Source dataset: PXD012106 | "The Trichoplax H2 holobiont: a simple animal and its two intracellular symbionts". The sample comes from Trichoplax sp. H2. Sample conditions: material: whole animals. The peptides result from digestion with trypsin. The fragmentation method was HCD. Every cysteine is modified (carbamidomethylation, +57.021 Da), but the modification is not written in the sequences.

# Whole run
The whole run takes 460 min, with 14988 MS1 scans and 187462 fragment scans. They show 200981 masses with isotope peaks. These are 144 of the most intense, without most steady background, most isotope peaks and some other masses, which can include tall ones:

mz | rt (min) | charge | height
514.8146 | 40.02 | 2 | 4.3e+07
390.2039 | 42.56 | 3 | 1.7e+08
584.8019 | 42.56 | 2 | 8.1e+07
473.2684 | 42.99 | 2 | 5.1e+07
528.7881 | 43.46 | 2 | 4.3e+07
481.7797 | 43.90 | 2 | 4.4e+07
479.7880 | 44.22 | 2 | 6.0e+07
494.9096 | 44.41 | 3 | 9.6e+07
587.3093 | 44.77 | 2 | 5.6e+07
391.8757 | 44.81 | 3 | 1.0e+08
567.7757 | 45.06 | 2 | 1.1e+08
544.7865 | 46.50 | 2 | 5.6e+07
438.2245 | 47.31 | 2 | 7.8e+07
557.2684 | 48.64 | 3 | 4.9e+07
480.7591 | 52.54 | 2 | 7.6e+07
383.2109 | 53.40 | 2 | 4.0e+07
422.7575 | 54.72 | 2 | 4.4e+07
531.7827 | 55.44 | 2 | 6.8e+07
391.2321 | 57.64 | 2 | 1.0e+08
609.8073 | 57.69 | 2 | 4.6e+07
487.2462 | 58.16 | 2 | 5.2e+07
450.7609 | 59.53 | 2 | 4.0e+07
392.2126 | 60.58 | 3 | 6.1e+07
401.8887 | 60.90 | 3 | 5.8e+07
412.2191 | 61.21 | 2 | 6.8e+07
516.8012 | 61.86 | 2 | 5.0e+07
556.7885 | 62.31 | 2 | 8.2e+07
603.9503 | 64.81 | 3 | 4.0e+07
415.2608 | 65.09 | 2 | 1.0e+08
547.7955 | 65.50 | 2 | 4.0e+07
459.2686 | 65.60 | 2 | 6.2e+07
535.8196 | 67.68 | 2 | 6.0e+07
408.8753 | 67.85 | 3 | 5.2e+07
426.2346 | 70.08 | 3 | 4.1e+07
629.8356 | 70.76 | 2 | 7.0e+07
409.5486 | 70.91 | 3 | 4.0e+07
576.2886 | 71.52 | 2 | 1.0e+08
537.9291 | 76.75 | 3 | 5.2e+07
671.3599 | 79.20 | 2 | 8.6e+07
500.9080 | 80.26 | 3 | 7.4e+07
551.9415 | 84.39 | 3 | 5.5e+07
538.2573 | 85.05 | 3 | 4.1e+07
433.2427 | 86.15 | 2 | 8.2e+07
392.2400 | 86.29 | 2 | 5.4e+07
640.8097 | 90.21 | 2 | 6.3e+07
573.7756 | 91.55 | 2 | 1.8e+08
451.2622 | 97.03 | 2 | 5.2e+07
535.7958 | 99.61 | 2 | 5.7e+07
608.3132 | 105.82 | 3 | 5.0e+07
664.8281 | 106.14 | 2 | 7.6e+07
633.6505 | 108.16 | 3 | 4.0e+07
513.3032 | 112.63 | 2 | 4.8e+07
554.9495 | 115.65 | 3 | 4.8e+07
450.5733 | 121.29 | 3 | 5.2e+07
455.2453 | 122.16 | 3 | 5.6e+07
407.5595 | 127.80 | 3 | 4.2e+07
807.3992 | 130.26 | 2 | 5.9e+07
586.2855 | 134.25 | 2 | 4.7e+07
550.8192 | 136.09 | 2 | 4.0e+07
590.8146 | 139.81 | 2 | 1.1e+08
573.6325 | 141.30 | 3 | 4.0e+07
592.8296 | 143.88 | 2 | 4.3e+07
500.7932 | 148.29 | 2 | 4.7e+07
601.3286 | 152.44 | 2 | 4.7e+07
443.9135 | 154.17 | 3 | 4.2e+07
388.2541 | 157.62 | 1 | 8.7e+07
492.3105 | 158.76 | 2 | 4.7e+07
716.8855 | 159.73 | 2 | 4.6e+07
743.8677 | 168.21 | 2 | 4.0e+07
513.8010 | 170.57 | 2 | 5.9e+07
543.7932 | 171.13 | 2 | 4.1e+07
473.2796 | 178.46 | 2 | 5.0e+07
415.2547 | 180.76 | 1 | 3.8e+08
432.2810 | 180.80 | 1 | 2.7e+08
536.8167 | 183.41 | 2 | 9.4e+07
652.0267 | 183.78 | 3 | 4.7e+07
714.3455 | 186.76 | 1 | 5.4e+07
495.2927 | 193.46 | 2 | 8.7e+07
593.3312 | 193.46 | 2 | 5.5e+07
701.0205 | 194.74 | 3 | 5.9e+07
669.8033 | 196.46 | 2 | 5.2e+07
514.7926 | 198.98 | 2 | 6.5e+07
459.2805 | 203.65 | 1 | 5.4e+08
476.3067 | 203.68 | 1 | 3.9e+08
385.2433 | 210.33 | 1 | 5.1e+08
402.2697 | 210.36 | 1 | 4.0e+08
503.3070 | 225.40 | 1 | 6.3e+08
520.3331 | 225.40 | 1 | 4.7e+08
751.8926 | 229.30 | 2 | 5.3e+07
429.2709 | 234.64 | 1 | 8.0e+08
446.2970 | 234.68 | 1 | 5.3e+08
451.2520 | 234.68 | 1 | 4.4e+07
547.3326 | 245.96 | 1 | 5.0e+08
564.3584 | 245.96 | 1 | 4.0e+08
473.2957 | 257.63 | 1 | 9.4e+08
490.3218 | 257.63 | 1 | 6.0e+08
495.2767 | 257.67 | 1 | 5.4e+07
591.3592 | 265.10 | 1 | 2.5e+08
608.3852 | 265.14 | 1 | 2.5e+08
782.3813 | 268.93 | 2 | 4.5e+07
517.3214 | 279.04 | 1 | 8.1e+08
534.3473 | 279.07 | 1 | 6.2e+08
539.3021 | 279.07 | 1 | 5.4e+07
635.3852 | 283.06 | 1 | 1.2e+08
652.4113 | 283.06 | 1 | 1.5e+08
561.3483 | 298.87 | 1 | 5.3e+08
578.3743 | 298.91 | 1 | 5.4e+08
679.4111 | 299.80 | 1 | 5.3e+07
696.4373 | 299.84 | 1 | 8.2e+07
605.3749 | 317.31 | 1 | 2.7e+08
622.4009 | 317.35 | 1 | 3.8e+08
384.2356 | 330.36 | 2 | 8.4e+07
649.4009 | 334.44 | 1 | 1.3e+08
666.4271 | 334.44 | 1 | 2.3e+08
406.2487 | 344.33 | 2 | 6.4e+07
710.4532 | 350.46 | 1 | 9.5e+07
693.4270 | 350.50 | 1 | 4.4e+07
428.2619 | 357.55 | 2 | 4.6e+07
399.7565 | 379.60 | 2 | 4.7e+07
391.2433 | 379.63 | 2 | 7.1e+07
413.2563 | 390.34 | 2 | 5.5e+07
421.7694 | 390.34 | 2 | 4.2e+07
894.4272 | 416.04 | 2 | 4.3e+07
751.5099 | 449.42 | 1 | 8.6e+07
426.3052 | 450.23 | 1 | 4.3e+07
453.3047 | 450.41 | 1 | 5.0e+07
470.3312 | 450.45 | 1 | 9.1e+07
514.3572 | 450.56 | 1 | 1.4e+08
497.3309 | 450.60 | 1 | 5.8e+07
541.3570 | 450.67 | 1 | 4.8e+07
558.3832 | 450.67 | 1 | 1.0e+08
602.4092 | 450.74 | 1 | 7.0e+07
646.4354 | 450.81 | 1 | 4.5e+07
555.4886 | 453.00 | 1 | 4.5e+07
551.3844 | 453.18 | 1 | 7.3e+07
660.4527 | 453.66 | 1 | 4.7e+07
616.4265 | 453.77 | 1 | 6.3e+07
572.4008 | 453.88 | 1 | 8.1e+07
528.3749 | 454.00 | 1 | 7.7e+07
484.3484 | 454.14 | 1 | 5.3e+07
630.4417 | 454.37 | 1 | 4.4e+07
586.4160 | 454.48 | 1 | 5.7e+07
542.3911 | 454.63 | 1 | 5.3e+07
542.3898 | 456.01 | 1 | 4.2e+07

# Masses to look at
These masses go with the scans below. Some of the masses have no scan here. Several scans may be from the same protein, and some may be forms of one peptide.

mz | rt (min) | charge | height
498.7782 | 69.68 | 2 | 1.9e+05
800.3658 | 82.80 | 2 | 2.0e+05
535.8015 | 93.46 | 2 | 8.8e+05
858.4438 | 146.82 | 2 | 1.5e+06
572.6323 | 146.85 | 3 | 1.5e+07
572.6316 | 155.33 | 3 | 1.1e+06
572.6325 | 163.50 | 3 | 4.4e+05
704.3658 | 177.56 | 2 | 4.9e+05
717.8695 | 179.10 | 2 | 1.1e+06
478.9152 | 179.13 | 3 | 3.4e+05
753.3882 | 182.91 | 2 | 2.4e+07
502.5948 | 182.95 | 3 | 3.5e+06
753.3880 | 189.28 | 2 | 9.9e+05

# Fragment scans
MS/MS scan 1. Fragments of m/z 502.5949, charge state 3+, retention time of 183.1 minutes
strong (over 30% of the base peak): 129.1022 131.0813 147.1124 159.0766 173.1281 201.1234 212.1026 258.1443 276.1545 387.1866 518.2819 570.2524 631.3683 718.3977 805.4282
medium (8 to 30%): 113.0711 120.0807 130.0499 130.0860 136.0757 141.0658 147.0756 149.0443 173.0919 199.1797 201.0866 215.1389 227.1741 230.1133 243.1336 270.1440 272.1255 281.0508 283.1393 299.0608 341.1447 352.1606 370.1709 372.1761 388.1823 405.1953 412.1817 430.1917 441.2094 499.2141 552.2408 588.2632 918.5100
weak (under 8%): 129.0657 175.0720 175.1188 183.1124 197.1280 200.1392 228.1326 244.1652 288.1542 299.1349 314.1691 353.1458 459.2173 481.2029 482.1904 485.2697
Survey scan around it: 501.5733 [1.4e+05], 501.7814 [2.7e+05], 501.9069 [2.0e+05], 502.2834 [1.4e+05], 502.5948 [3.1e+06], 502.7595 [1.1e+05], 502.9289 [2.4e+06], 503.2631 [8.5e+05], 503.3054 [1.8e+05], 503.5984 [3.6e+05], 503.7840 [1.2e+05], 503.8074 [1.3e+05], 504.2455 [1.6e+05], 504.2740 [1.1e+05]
Assignments:
* 147.11 = y1
* 276.15 = y2
* 405.20 = y3
* 518.28 = y4
* 631.37 = y5
* 718.40 = y6
* 805.43 = y7
* 918.51 = y8
* 159.08 = b2
* 230.11 = b3
* 388.18 = b5
* 459.22 = b6
* 588.26 = b7
* 129.10 = y1-18
* 130.09 = y1-17
* 258.14 = y2-18
* 387.19 = y3-18
* 141.07 = b2-18
* 212.10 = b3-18
* 370.17 = b5-18
* 441.21 = b6-18
* 570.25 = b7-18
* 131.08 = a2
* 129.07 = AG internal
* 147.08 = SS-28 internal
* 173.09 = TA internal
* 173.13 = IS-28 internal
* 175.07 = SS internal
* 183.11 = IS-18 internal
* 199.18 = II-28 internal
* 201.09 = AE internal
* 201.12 = IS internal
* 215.14 = EI-28 internal
* 227.17 = II internal
* 243.13 = EI internal
* 270.14 = ISS-18 internal
* 288.15 = ISS internal
* 314.17 = AEI internal
* 372.18 = IEE internal
Possible peptides: {"ASAGTAEISSIIEEK": "99%"}

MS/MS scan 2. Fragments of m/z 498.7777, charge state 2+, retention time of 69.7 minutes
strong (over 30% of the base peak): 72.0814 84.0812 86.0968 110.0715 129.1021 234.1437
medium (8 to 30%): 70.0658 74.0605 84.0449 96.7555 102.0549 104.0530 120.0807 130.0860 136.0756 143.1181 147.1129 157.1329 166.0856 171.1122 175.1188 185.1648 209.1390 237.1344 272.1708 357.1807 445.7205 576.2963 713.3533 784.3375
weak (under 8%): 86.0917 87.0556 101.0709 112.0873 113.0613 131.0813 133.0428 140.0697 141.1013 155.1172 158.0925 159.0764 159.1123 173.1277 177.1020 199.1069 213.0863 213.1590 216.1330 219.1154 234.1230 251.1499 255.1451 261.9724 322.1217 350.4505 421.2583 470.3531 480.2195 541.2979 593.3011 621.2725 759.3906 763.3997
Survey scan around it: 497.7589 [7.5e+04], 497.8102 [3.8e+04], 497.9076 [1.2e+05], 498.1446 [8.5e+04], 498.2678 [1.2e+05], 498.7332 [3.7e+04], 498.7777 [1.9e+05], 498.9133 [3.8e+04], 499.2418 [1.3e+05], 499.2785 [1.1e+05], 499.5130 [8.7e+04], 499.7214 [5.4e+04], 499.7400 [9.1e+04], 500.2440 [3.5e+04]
Assignments:
* 147.11 = y1
* 234.14 = y2
* 576.30 = y5
* 713.35 = y6
* 357.18 = y6^2+
* 171.11 = b2
* 421.26 = b4
* 763.40 = b7
* 129.10 = y1-18
* 130.09 = y1-17
* 216.13 = y2-18
* 143.12 = a2
* 480.22 = HLND internal
* 84.08 = K-17 immonium
* 86.10 = L/I immonium
* 87.06 = N immonium
* 110.07 = H immonium
Possible peptides: {"GILHLNDSK": "98%"}

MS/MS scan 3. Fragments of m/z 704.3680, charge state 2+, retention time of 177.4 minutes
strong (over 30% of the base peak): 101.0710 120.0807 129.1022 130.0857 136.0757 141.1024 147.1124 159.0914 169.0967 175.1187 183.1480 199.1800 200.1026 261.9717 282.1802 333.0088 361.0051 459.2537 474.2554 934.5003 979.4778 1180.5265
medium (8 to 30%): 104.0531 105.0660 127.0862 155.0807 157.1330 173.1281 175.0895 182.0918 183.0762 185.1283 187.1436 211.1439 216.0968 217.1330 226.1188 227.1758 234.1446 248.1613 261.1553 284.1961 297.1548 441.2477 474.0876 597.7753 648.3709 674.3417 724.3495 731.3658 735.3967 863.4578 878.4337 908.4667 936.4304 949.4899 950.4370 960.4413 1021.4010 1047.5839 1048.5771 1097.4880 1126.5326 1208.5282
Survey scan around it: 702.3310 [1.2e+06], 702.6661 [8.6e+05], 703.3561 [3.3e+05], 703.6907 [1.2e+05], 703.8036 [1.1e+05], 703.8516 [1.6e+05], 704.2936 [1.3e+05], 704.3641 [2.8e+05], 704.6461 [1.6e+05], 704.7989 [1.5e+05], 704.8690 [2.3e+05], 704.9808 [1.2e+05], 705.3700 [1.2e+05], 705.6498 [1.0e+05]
Assignments:
* 147.11 = y1
* 261.16 = y2
* 459.25 = y4
* 674.34 = y6
* 731.37 = y7
* 878.43 = y8
* 979.48 = y9
* 169.10 = b2
* 282.18 = b3
* 129.10 = y1-18
* 130.09 = y1-17
* 441.25 = y4-18
* 141.10 = a2
* 101.07 = Q immonium
* 120.08 = F immonium
Possible peptides: {"APIFTFGSQPTNK": "99%"}

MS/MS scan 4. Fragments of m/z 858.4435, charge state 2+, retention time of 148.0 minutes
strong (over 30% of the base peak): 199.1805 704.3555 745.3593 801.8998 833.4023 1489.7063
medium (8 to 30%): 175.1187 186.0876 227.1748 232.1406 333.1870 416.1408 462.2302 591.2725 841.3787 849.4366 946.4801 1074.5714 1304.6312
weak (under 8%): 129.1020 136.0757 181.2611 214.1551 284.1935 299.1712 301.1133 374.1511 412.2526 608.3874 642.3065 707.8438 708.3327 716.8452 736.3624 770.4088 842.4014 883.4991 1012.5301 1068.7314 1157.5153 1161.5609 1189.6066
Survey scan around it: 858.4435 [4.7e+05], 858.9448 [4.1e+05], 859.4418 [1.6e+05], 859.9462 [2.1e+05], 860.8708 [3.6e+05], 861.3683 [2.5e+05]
Assignments:
* 175.12 = y1
* 232.14 = y2
* 333.19 = y3
* 462.23 = y4
* 591.27 = y5
* 704.36 = y6
* 833.40 = y7
* 946.48 = y8
* 1074.57 = y9
* 1189.61 = y10
* 1304.63 = y11
* 716.85 = y12^2+
* 1489.71 = y13
* 745.36 = y13^2+
* 801.90 = y14^2+
* 227.17 = b2
* 284.19 = b3
* 412.25 = b4
* 642.31 = b6
* 770.41 = b7
* 883.50 = b8
* 1012.53 = b9
* 707.84 = y12-18^2+
* 708.33 = y12-17^2+
* 736.36 = y13-18^2+
* 199.18 = a2
* 849.44 = precursor-18^2+
* 186.09 = GQ internal
* 299.17 = LGQ internal
* 301.11 = GQD internal
* 416.14 = GQDD internal
Possible peptides: {"ILGQDDKIELEETGR": "99%"}

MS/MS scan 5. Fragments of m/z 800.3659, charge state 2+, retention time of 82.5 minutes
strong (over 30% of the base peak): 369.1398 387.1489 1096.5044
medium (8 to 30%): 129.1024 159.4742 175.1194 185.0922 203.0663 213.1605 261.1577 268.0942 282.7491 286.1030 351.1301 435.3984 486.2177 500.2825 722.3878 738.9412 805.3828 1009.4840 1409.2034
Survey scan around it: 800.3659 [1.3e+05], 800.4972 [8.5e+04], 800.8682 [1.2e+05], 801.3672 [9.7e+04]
Assignments:
* 261.16 = y2
* 805.38 = y8
* 1009.48 = y10
* 1096.50 = y11
* 203.07 = b2
* 129.10 = y1-18
* 286.10 = b3-18
* 387.15 = b4-18
* 486.22 = b5-18
Possible peptides: {"DSTTVSGFGQNTSGNK": "90%"}

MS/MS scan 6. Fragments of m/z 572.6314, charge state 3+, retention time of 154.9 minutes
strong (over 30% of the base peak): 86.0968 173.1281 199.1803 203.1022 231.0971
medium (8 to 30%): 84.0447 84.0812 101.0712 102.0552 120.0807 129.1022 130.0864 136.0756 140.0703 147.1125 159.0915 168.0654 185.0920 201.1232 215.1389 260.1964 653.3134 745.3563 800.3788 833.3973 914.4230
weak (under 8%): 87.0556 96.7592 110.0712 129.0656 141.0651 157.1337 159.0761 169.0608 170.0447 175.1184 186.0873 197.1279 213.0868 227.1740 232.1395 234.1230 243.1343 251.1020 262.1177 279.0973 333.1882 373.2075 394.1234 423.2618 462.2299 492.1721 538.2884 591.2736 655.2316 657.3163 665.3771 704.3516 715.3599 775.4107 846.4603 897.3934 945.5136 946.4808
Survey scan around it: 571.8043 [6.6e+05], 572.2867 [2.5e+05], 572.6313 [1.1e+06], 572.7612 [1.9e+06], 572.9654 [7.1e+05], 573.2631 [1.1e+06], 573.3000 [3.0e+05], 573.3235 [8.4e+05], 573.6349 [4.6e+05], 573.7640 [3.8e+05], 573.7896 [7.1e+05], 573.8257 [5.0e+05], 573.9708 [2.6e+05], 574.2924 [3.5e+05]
The same neutral mass as scan 4, at another charge, but 7 min later. Shared peaks include that scan's y2, y3, y4, y5, y6, y7, y8 and y13^2+.
Assignments:
* 175.12 = y1
* 232.14 = y2
* 333.19 = y3
* 462.23 = y4
* 591.27 = y5
* 704.35 = y6
* 833.40 = y7
* 946.48 = y8
* 745.36 = y13^2+
* 227.17 = b2
* 199.18 = a2
* 84.04 = E-18 immonium
* 84.08 = K-17 immonium
* 86.10 = L/I immonium
* 101.07 = Q immonium
* 102.06 = E immonium
Possible peptides: {"ILGQDDKIELEETGR": "99%"}
Looks chimeric with: TENFDDYLK/2 at m/z 572.76, with y1 147.11, b2 231.10, y2 260.20, y3 423.26, y4 538.29, y5 653.31, y6 800.38, y7 914.42

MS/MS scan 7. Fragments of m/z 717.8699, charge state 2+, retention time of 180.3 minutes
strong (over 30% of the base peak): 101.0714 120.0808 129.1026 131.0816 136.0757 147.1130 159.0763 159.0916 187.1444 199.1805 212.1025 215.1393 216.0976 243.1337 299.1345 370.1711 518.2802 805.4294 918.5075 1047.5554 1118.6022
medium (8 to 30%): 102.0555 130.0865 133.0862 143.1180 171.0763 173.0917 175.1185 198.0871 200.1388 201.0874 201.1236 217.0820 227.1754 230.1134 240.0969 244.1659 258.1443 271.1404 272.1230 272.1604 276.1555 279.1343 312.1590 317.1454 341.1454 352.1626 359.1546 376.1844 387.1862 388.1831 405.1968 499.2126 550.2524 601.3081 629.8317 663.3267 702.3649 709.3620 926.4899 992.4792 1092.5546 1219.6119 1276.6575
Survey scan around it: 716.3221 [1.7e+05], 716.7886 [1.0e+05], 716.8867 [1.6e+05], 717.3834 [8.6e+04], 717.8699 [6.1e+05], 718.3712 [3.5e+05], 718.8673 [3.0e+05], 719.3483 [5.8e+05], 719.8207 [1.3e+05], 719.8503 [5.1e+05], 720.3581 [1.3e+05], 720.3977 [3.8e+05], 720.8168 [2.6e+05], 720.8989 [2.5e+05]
Compared with scan 1, this peptide measures about 71.04 Da lighter. Shared peaks include that scan's y1, y2, y3, y4, y7 and y8. Shifted by that mass: scan 1's b3 to 159.08 (b2 here), b5 to 317.15 (b4 here), b6 to 388.18 (b5 here).
Assignments:
* 147.11 = y1
* 276.16 = y2
* 405.20 = y3
* 518.28 = y4
* 805.43 = y7
* 918.51 = y8
* 1047.56 = y9
* 1118.60 = y10
* 1276.66 = y12
* 159.08 = b2
* 216.10 = b3
* 317.15 = b4
* 388.18 = b5
* 129.10 = y1-18
* 130.09 = y1-17
* 258.14 = y2-18
* 387.19 = y3-18
* 629.83 = y12-18^2+
* 198.09 = b3-18
* 299.13 = b4-18
* 370.17 = b5-18
* 499.21 = b6-18
* 131.08 = a2
* 709.36 = precursor-17^2+
* 173.09 = TA internal
* 199.18 = II-28 internal
* 201.09 = AE internal
* 201.12 = IS internal
* 212.10 = AGT-18 internal
* 215.14 = EI-28 internal
* 227.18 = II internal
* 230.11 = AGT internal
* 243.13 = EI internal
* 359.15 = GTAE internal
* 102.06 = E immonium
Possible peptides: {"SAGTAEISSIIEEK": "99%"}

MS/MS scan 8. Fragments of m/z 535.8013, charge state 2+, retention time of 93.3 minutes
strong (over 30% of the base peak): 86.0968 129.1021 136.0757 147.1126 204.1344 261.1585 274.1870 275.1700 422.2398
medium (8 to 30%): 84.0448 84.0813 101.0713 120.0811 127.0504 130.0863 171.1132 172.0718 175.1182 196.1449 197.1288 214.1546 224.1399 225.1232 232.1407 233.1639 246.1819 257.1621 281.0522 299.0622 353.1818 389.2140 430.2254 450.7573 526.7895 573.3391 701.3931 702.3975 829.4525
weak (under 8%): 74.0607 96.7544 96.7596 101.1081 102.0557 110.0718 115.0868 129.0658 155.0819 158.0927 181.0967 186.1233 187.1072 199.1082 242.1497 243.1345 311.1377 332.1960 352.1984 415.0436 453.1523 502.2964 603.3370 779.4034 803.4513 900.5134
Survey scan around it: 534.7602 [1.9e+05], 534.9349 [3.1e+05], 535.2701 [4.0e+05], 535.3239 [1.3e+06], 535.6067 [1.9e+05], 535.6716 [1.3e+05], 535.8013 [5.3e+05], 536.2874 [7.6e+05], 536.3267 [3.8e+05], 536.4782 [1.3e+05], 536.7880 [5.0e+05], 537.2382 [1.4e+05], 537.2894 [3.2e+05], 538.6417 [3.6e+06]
Assignments:
* 175.12 = y1
* 274.19 = y2
* 389.21 = y3
* 502.30 = y4
* 573.34 = y5
* 701.39 = y6
* 829.45 = y7
* 242.15 = b2
* 158.09 = y1-17
* 257.16 = y2-17
* 224.14 = b2-18
* 225.12 = b2-17
* 352.20 = b3-18
* 353.18 = b3-17
* 779.40 = b7-18
* 101.07 = a1
* 214.15 = a2
* 84.04 = Q-17 immonium
* 86.10 = L/I immonium
Possible peptides: {"QLQQAIDVR": "99%"}

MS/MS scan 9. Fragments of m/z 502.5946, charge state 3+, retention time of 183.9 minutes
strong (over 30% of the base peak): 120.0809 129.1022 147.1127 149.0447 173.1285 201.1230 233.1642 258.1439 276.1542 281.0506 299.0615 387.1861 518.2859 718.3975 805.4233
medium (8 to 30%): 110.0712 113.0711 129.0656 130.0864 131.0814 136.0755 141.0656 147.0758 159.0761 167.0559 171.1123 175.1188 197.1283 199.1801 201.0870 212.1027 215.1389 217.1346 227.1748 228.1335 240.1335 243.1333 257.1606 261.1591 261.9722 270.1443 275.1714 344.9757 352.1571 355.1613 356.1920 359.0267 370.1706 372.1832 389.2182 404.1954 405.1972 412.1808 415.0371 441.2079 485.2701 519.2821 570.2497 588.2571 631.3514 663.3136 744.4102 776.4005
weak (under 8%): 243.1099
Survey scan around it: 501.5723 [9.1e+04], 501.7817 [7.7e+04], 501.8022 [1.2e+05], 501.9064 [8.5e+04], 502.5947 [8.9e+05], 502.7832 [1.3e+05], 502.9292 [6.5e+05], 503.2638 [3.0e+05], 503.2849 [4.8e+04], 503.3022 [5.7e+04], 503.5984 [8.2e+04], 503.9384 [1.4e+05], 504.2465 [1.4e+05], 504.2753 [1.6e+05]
The same precursor as scan 1. Recurring here: that scan's b2, b7, y1, y2, y3, y4, y6 and y7.
Assignments:
* 147.11 = y1
* 276.15 = y2
* 405.20 = y3
* 518.29 = y4
* 718.40 = y6
* 805.42 = y7
* 159.08 = b2
* 588.26 = b7
* 129.10 = y1-18
* 130.09 = y1-17
* 258.14 = y2-18
* 387.19 = y3-18
* 141.07 = b2-18
* 212.10 = b3-18
* 370.17 = b5-18
* 441.21 = b6-18
* 570.25 = b7-18
* 131.08 = a2
Possible peptides: {"ASAGTAEISSIIEEK": "99%"}

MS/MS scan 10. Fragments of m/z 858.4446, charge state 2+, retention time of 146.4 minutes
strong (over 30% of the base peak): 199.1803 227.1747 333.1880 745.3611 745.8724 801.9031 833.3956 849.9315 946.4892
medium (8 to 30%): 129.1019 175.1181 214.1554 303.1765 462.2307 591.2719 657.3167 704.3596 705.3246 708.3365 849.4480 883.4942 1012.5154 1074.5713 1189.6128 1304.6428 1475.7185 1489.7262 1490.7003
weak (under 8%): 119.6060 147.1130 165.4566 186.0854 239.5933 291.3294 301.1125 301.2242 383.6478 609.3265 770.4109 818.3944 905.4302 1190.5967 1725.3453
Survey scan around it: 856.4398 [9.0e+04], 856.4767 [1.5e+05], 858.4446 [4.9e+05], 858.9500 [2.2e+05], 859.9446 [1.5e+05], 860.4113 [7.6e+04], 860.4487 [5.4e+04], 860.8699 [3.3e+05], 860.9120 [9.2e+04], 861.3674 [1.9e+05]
The same precursor as scan 4, but 2 min earlier. Shared peaks include scan 4's y7, y8, y9, y10, y11, y13, y13^2+ and y14^2+.
Assignments:
* 175.12 = y1
* 333.19 = y3
* 462.23 = y4
* 591.27 = y5
* 704.36 = y6
* 833.40 = y7
* 946.49 = y8
* 1074.57 = y9
* 1189.61 = y10
* 1304.64 = y11
* 1489.73 = y13
* 745.36 = y13^2+
* 801.90 = y14^2+
* 227.17 = b2
* 770.41 = b7
* 883.49 = b8
* 1012.52 = b9
* 708.34 = y12-17^2+
* 199.18 = a2
* 849.45 = precursor-18^2+
* 849.93 = precursor-17^2+
* 301.11 = GQD internal
Possible peptides: {"ILGQDDKIELEETGR": "99%"}

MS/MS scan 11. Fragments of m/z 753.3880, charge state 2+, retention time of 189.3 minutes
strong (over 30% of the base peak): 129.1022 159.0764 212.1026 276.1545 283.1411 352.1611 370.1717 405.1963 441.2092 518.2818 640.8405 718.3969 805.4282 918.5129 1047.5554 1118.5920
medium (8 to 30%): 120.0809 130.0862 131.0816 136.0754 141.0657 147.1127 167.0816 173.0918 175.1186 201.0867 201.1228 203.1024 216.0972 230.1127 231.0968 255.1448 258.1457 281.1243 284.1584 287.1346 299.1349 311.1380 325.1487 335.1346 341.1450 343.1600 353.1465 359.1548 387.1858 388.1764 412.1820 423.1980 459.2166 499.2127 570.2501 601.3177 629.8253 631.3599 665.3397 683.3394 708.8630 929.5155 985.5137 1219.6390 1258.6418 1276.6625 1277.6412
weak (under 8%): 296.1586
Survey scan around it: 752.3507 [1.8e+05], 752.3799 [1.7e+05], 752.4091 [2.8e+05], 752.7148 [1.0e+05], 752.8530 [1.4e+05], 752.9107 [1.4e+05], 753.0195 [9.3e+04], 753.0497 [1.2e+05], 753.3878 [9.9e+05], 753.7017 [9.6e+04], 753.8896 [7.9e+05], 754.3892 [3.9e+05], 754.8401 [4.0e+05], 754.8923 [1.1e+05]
Same neutral mass as scan 9, at another charge, but 5 min later. Recurring here: scan 9's b2, y1, y2, y3, y4, y6 and y7.
Assignments:
* 147.11 = y1
* 276.15 = y2
* 405.20 = y3
* 518.28 = y4
* 631.36 = y5
* 718.40 = y6
* 805.43 = y7
* 918.51 = y8
* 1047.56 = y9
* 1118.59 = y10
* 1219.64 = y11
* 1276.66 = y12
* 159.08 = b2
* 230.11 = b3
* 287.13 = b4
* 459.22 = b6
* 129.10 = y1-18
* 130.09 = y1-17
* 258.15 = y2-18
* 387.19 = y3-18
* 601.32 = y11-18^2+
* 1258.64 = y12-18
* 629.83 = y12-18^2+
* 708.86 = y14-18^2+
* 141.07 = b2-18
* 212.10 = b3-18
* 370.17 = b5-18
* 441.21 = b6-18
* 570.25 = b7-18
* 683.34 = b8-18
* 131.08 = a2
* 173.09 = TA internal
* 201.09 = AE internal
* 201.12 = IS internal
* 216.10 = SAG internal
* 359.15 = GTAE internal
Possible peptides: {"ASAGTAEISSIIEEK": "99%"}

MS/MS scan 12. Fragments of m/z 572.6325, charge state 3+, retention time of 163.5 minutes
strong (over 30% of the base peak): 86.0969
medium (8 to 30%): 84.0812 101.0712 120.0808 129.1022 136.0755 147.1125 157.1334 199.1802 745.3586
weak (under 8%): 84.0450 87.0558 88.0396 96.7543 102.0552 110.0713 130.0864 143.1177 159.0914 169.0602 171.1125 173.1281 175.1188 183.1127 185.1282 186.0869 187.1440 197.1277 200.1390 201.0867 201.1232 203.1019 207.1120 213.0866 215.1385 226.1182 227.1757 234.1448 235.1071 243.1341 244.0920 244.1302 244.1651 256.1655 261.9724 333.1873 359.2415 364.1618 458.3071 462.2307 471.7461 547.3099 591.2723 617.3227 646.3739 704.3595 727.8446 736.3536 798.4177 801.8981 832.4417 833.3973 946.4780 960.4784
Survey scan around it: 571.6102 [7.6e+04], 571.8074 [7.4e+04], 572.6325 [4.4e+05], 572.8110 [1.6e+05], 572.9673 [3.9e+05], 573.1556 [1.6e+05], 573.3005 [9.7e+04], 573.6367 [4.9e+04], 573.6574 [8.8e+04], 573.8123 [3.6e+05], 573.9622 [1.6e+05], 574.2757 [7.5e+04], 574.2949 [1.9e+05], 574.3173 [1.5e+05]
Same neutral mass as scan 10, at another charge, but 17 min later. Recurring here: scan 10's y3, y4, y5, y6, y7, y8, y13^2+ and y14^2+.
Assignments:
* 175.12 = y1
* 333.19 = y3
* 462.23 = y4
* 591.27 = y5
* 704.36 = y6
* 833.40 = y7
* 946.48 = y8
* 745.36 = y13^2+
* 801.90 = y14^2+
* 227.18 = b2
* 736.35 = y13-18^2+
* 199.18 = a2
* 143.12 = LG-28 internal
* 171.11 = LG internal
* 186.09 = GQ internal
* 215.14 = IE-28 internal
* 243.13 = IE internal
* 244.09 = QD internal
* 244.13 = DK internal
* 84.05 = E-18 immonium
* 84.08 = K-17 immonium
* 86.10 = L/I immonium
* 88.04 = D immonium
* 101.07 = Q immonium
* 102.06 = E immonium
Possible peptides: {"ILGQDDKIELEETGR": "99%"}

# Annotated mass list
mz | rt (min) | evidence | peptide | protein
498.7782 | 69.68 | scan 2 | GILHLNDSK | RanBD1 domain-containing protein (B3S3T5)
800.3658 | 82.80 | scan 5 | DSTTVSGFGQNTSGNK | Nuclear pore complex protein Nup153 (B3S2D4)
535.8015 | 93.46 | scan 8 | QLQQAIDVR | RanBD1 domain-containing protein (B3S3T5)
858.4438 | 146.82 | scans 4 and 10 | ILGQDDKIELEETGR | ATPase F1/V1/A1 complex alpha/beta subunit N-terminal domain-containing protein (B3SF47)
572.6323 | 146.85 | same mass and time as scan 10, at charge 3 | ILGQDDKIELEETGR | ATPase F1/V1/A1 complex alpha/beta subunit N-terminal domain-containing protein (B3SF47)
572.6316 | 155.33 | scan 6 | ILGQDDKIELEETGR | ATPase F1/V1/A1 complex alpha/beta subunit N-terminal domain-containing protein (B3SF47)
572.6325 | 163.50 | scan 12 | ILGQDDKIELEETGR | ATPase F1/V1/A1 complex alpha/beta subunit N-terminal domain-containing protein (B3SF47)
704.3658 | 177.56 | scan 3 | APIFTFGSQPTNK | Nuclear pore complex protein Nup153 (B3S2D4)
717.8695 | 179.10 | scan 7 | SAGTAEISSIIEEK | ATPase F1/V1/A1 complex alpha/beta subunit N-terminal domain-containing protein (B3SF47)
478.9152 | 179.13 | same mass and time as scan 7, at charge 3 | SAGTAEISSIIEEK | ATPase F1/V1/A1 complex alpha/beta subunit N-terminal domain-containing protein (B3SF47)
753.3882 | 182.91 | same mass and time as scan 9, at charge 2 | ASAGTAEISSIIEEK | ATPase F1/V1/A1 complex alpha/beta subunit N-terminal domain-containing protein (B3SF47)
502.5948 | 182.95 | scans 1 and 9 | ASAGTAEISSIIEEK | ATPase F1/V1/A1 complex alpha/beta subunit N-terminal domain-containing protein (B3SF47)
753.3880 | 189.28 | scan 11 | ASAGTAEISSIIEEK | ATPase F1/V1/A1 complex alpha/beta subunit N-terminal domain-containing protein (B3SF47)

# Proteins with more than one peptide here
- Scans 1, 4, 6, 7, 9, 10, 11 and 12: 3 peptides of ATPase F1/V1/A1 complex alpha/beta subunit N-terminal domain-containing protein (TRIADDRAFT_9810, B3SF47, Trichoplax adhaerens). These scans cover residues 24-53 of its 75 residues.
- Scans 2 and 8: 2 peptides of RanBD1 domain-containing protein (TRIADDRAFT_58839, B3S3T5, Trichoplax adhaerens). These scans cover residues 282-290 and 357-365 of its 369 residues.
- Scans 3 and 5: 2 peptides of Nuclear pore complex protein Nup153 (TRIADDRAFT_57982, B3S2D4, Trichoplax adhaerens). These scans cover residues 309-321 and 708-723 of its 899 residues.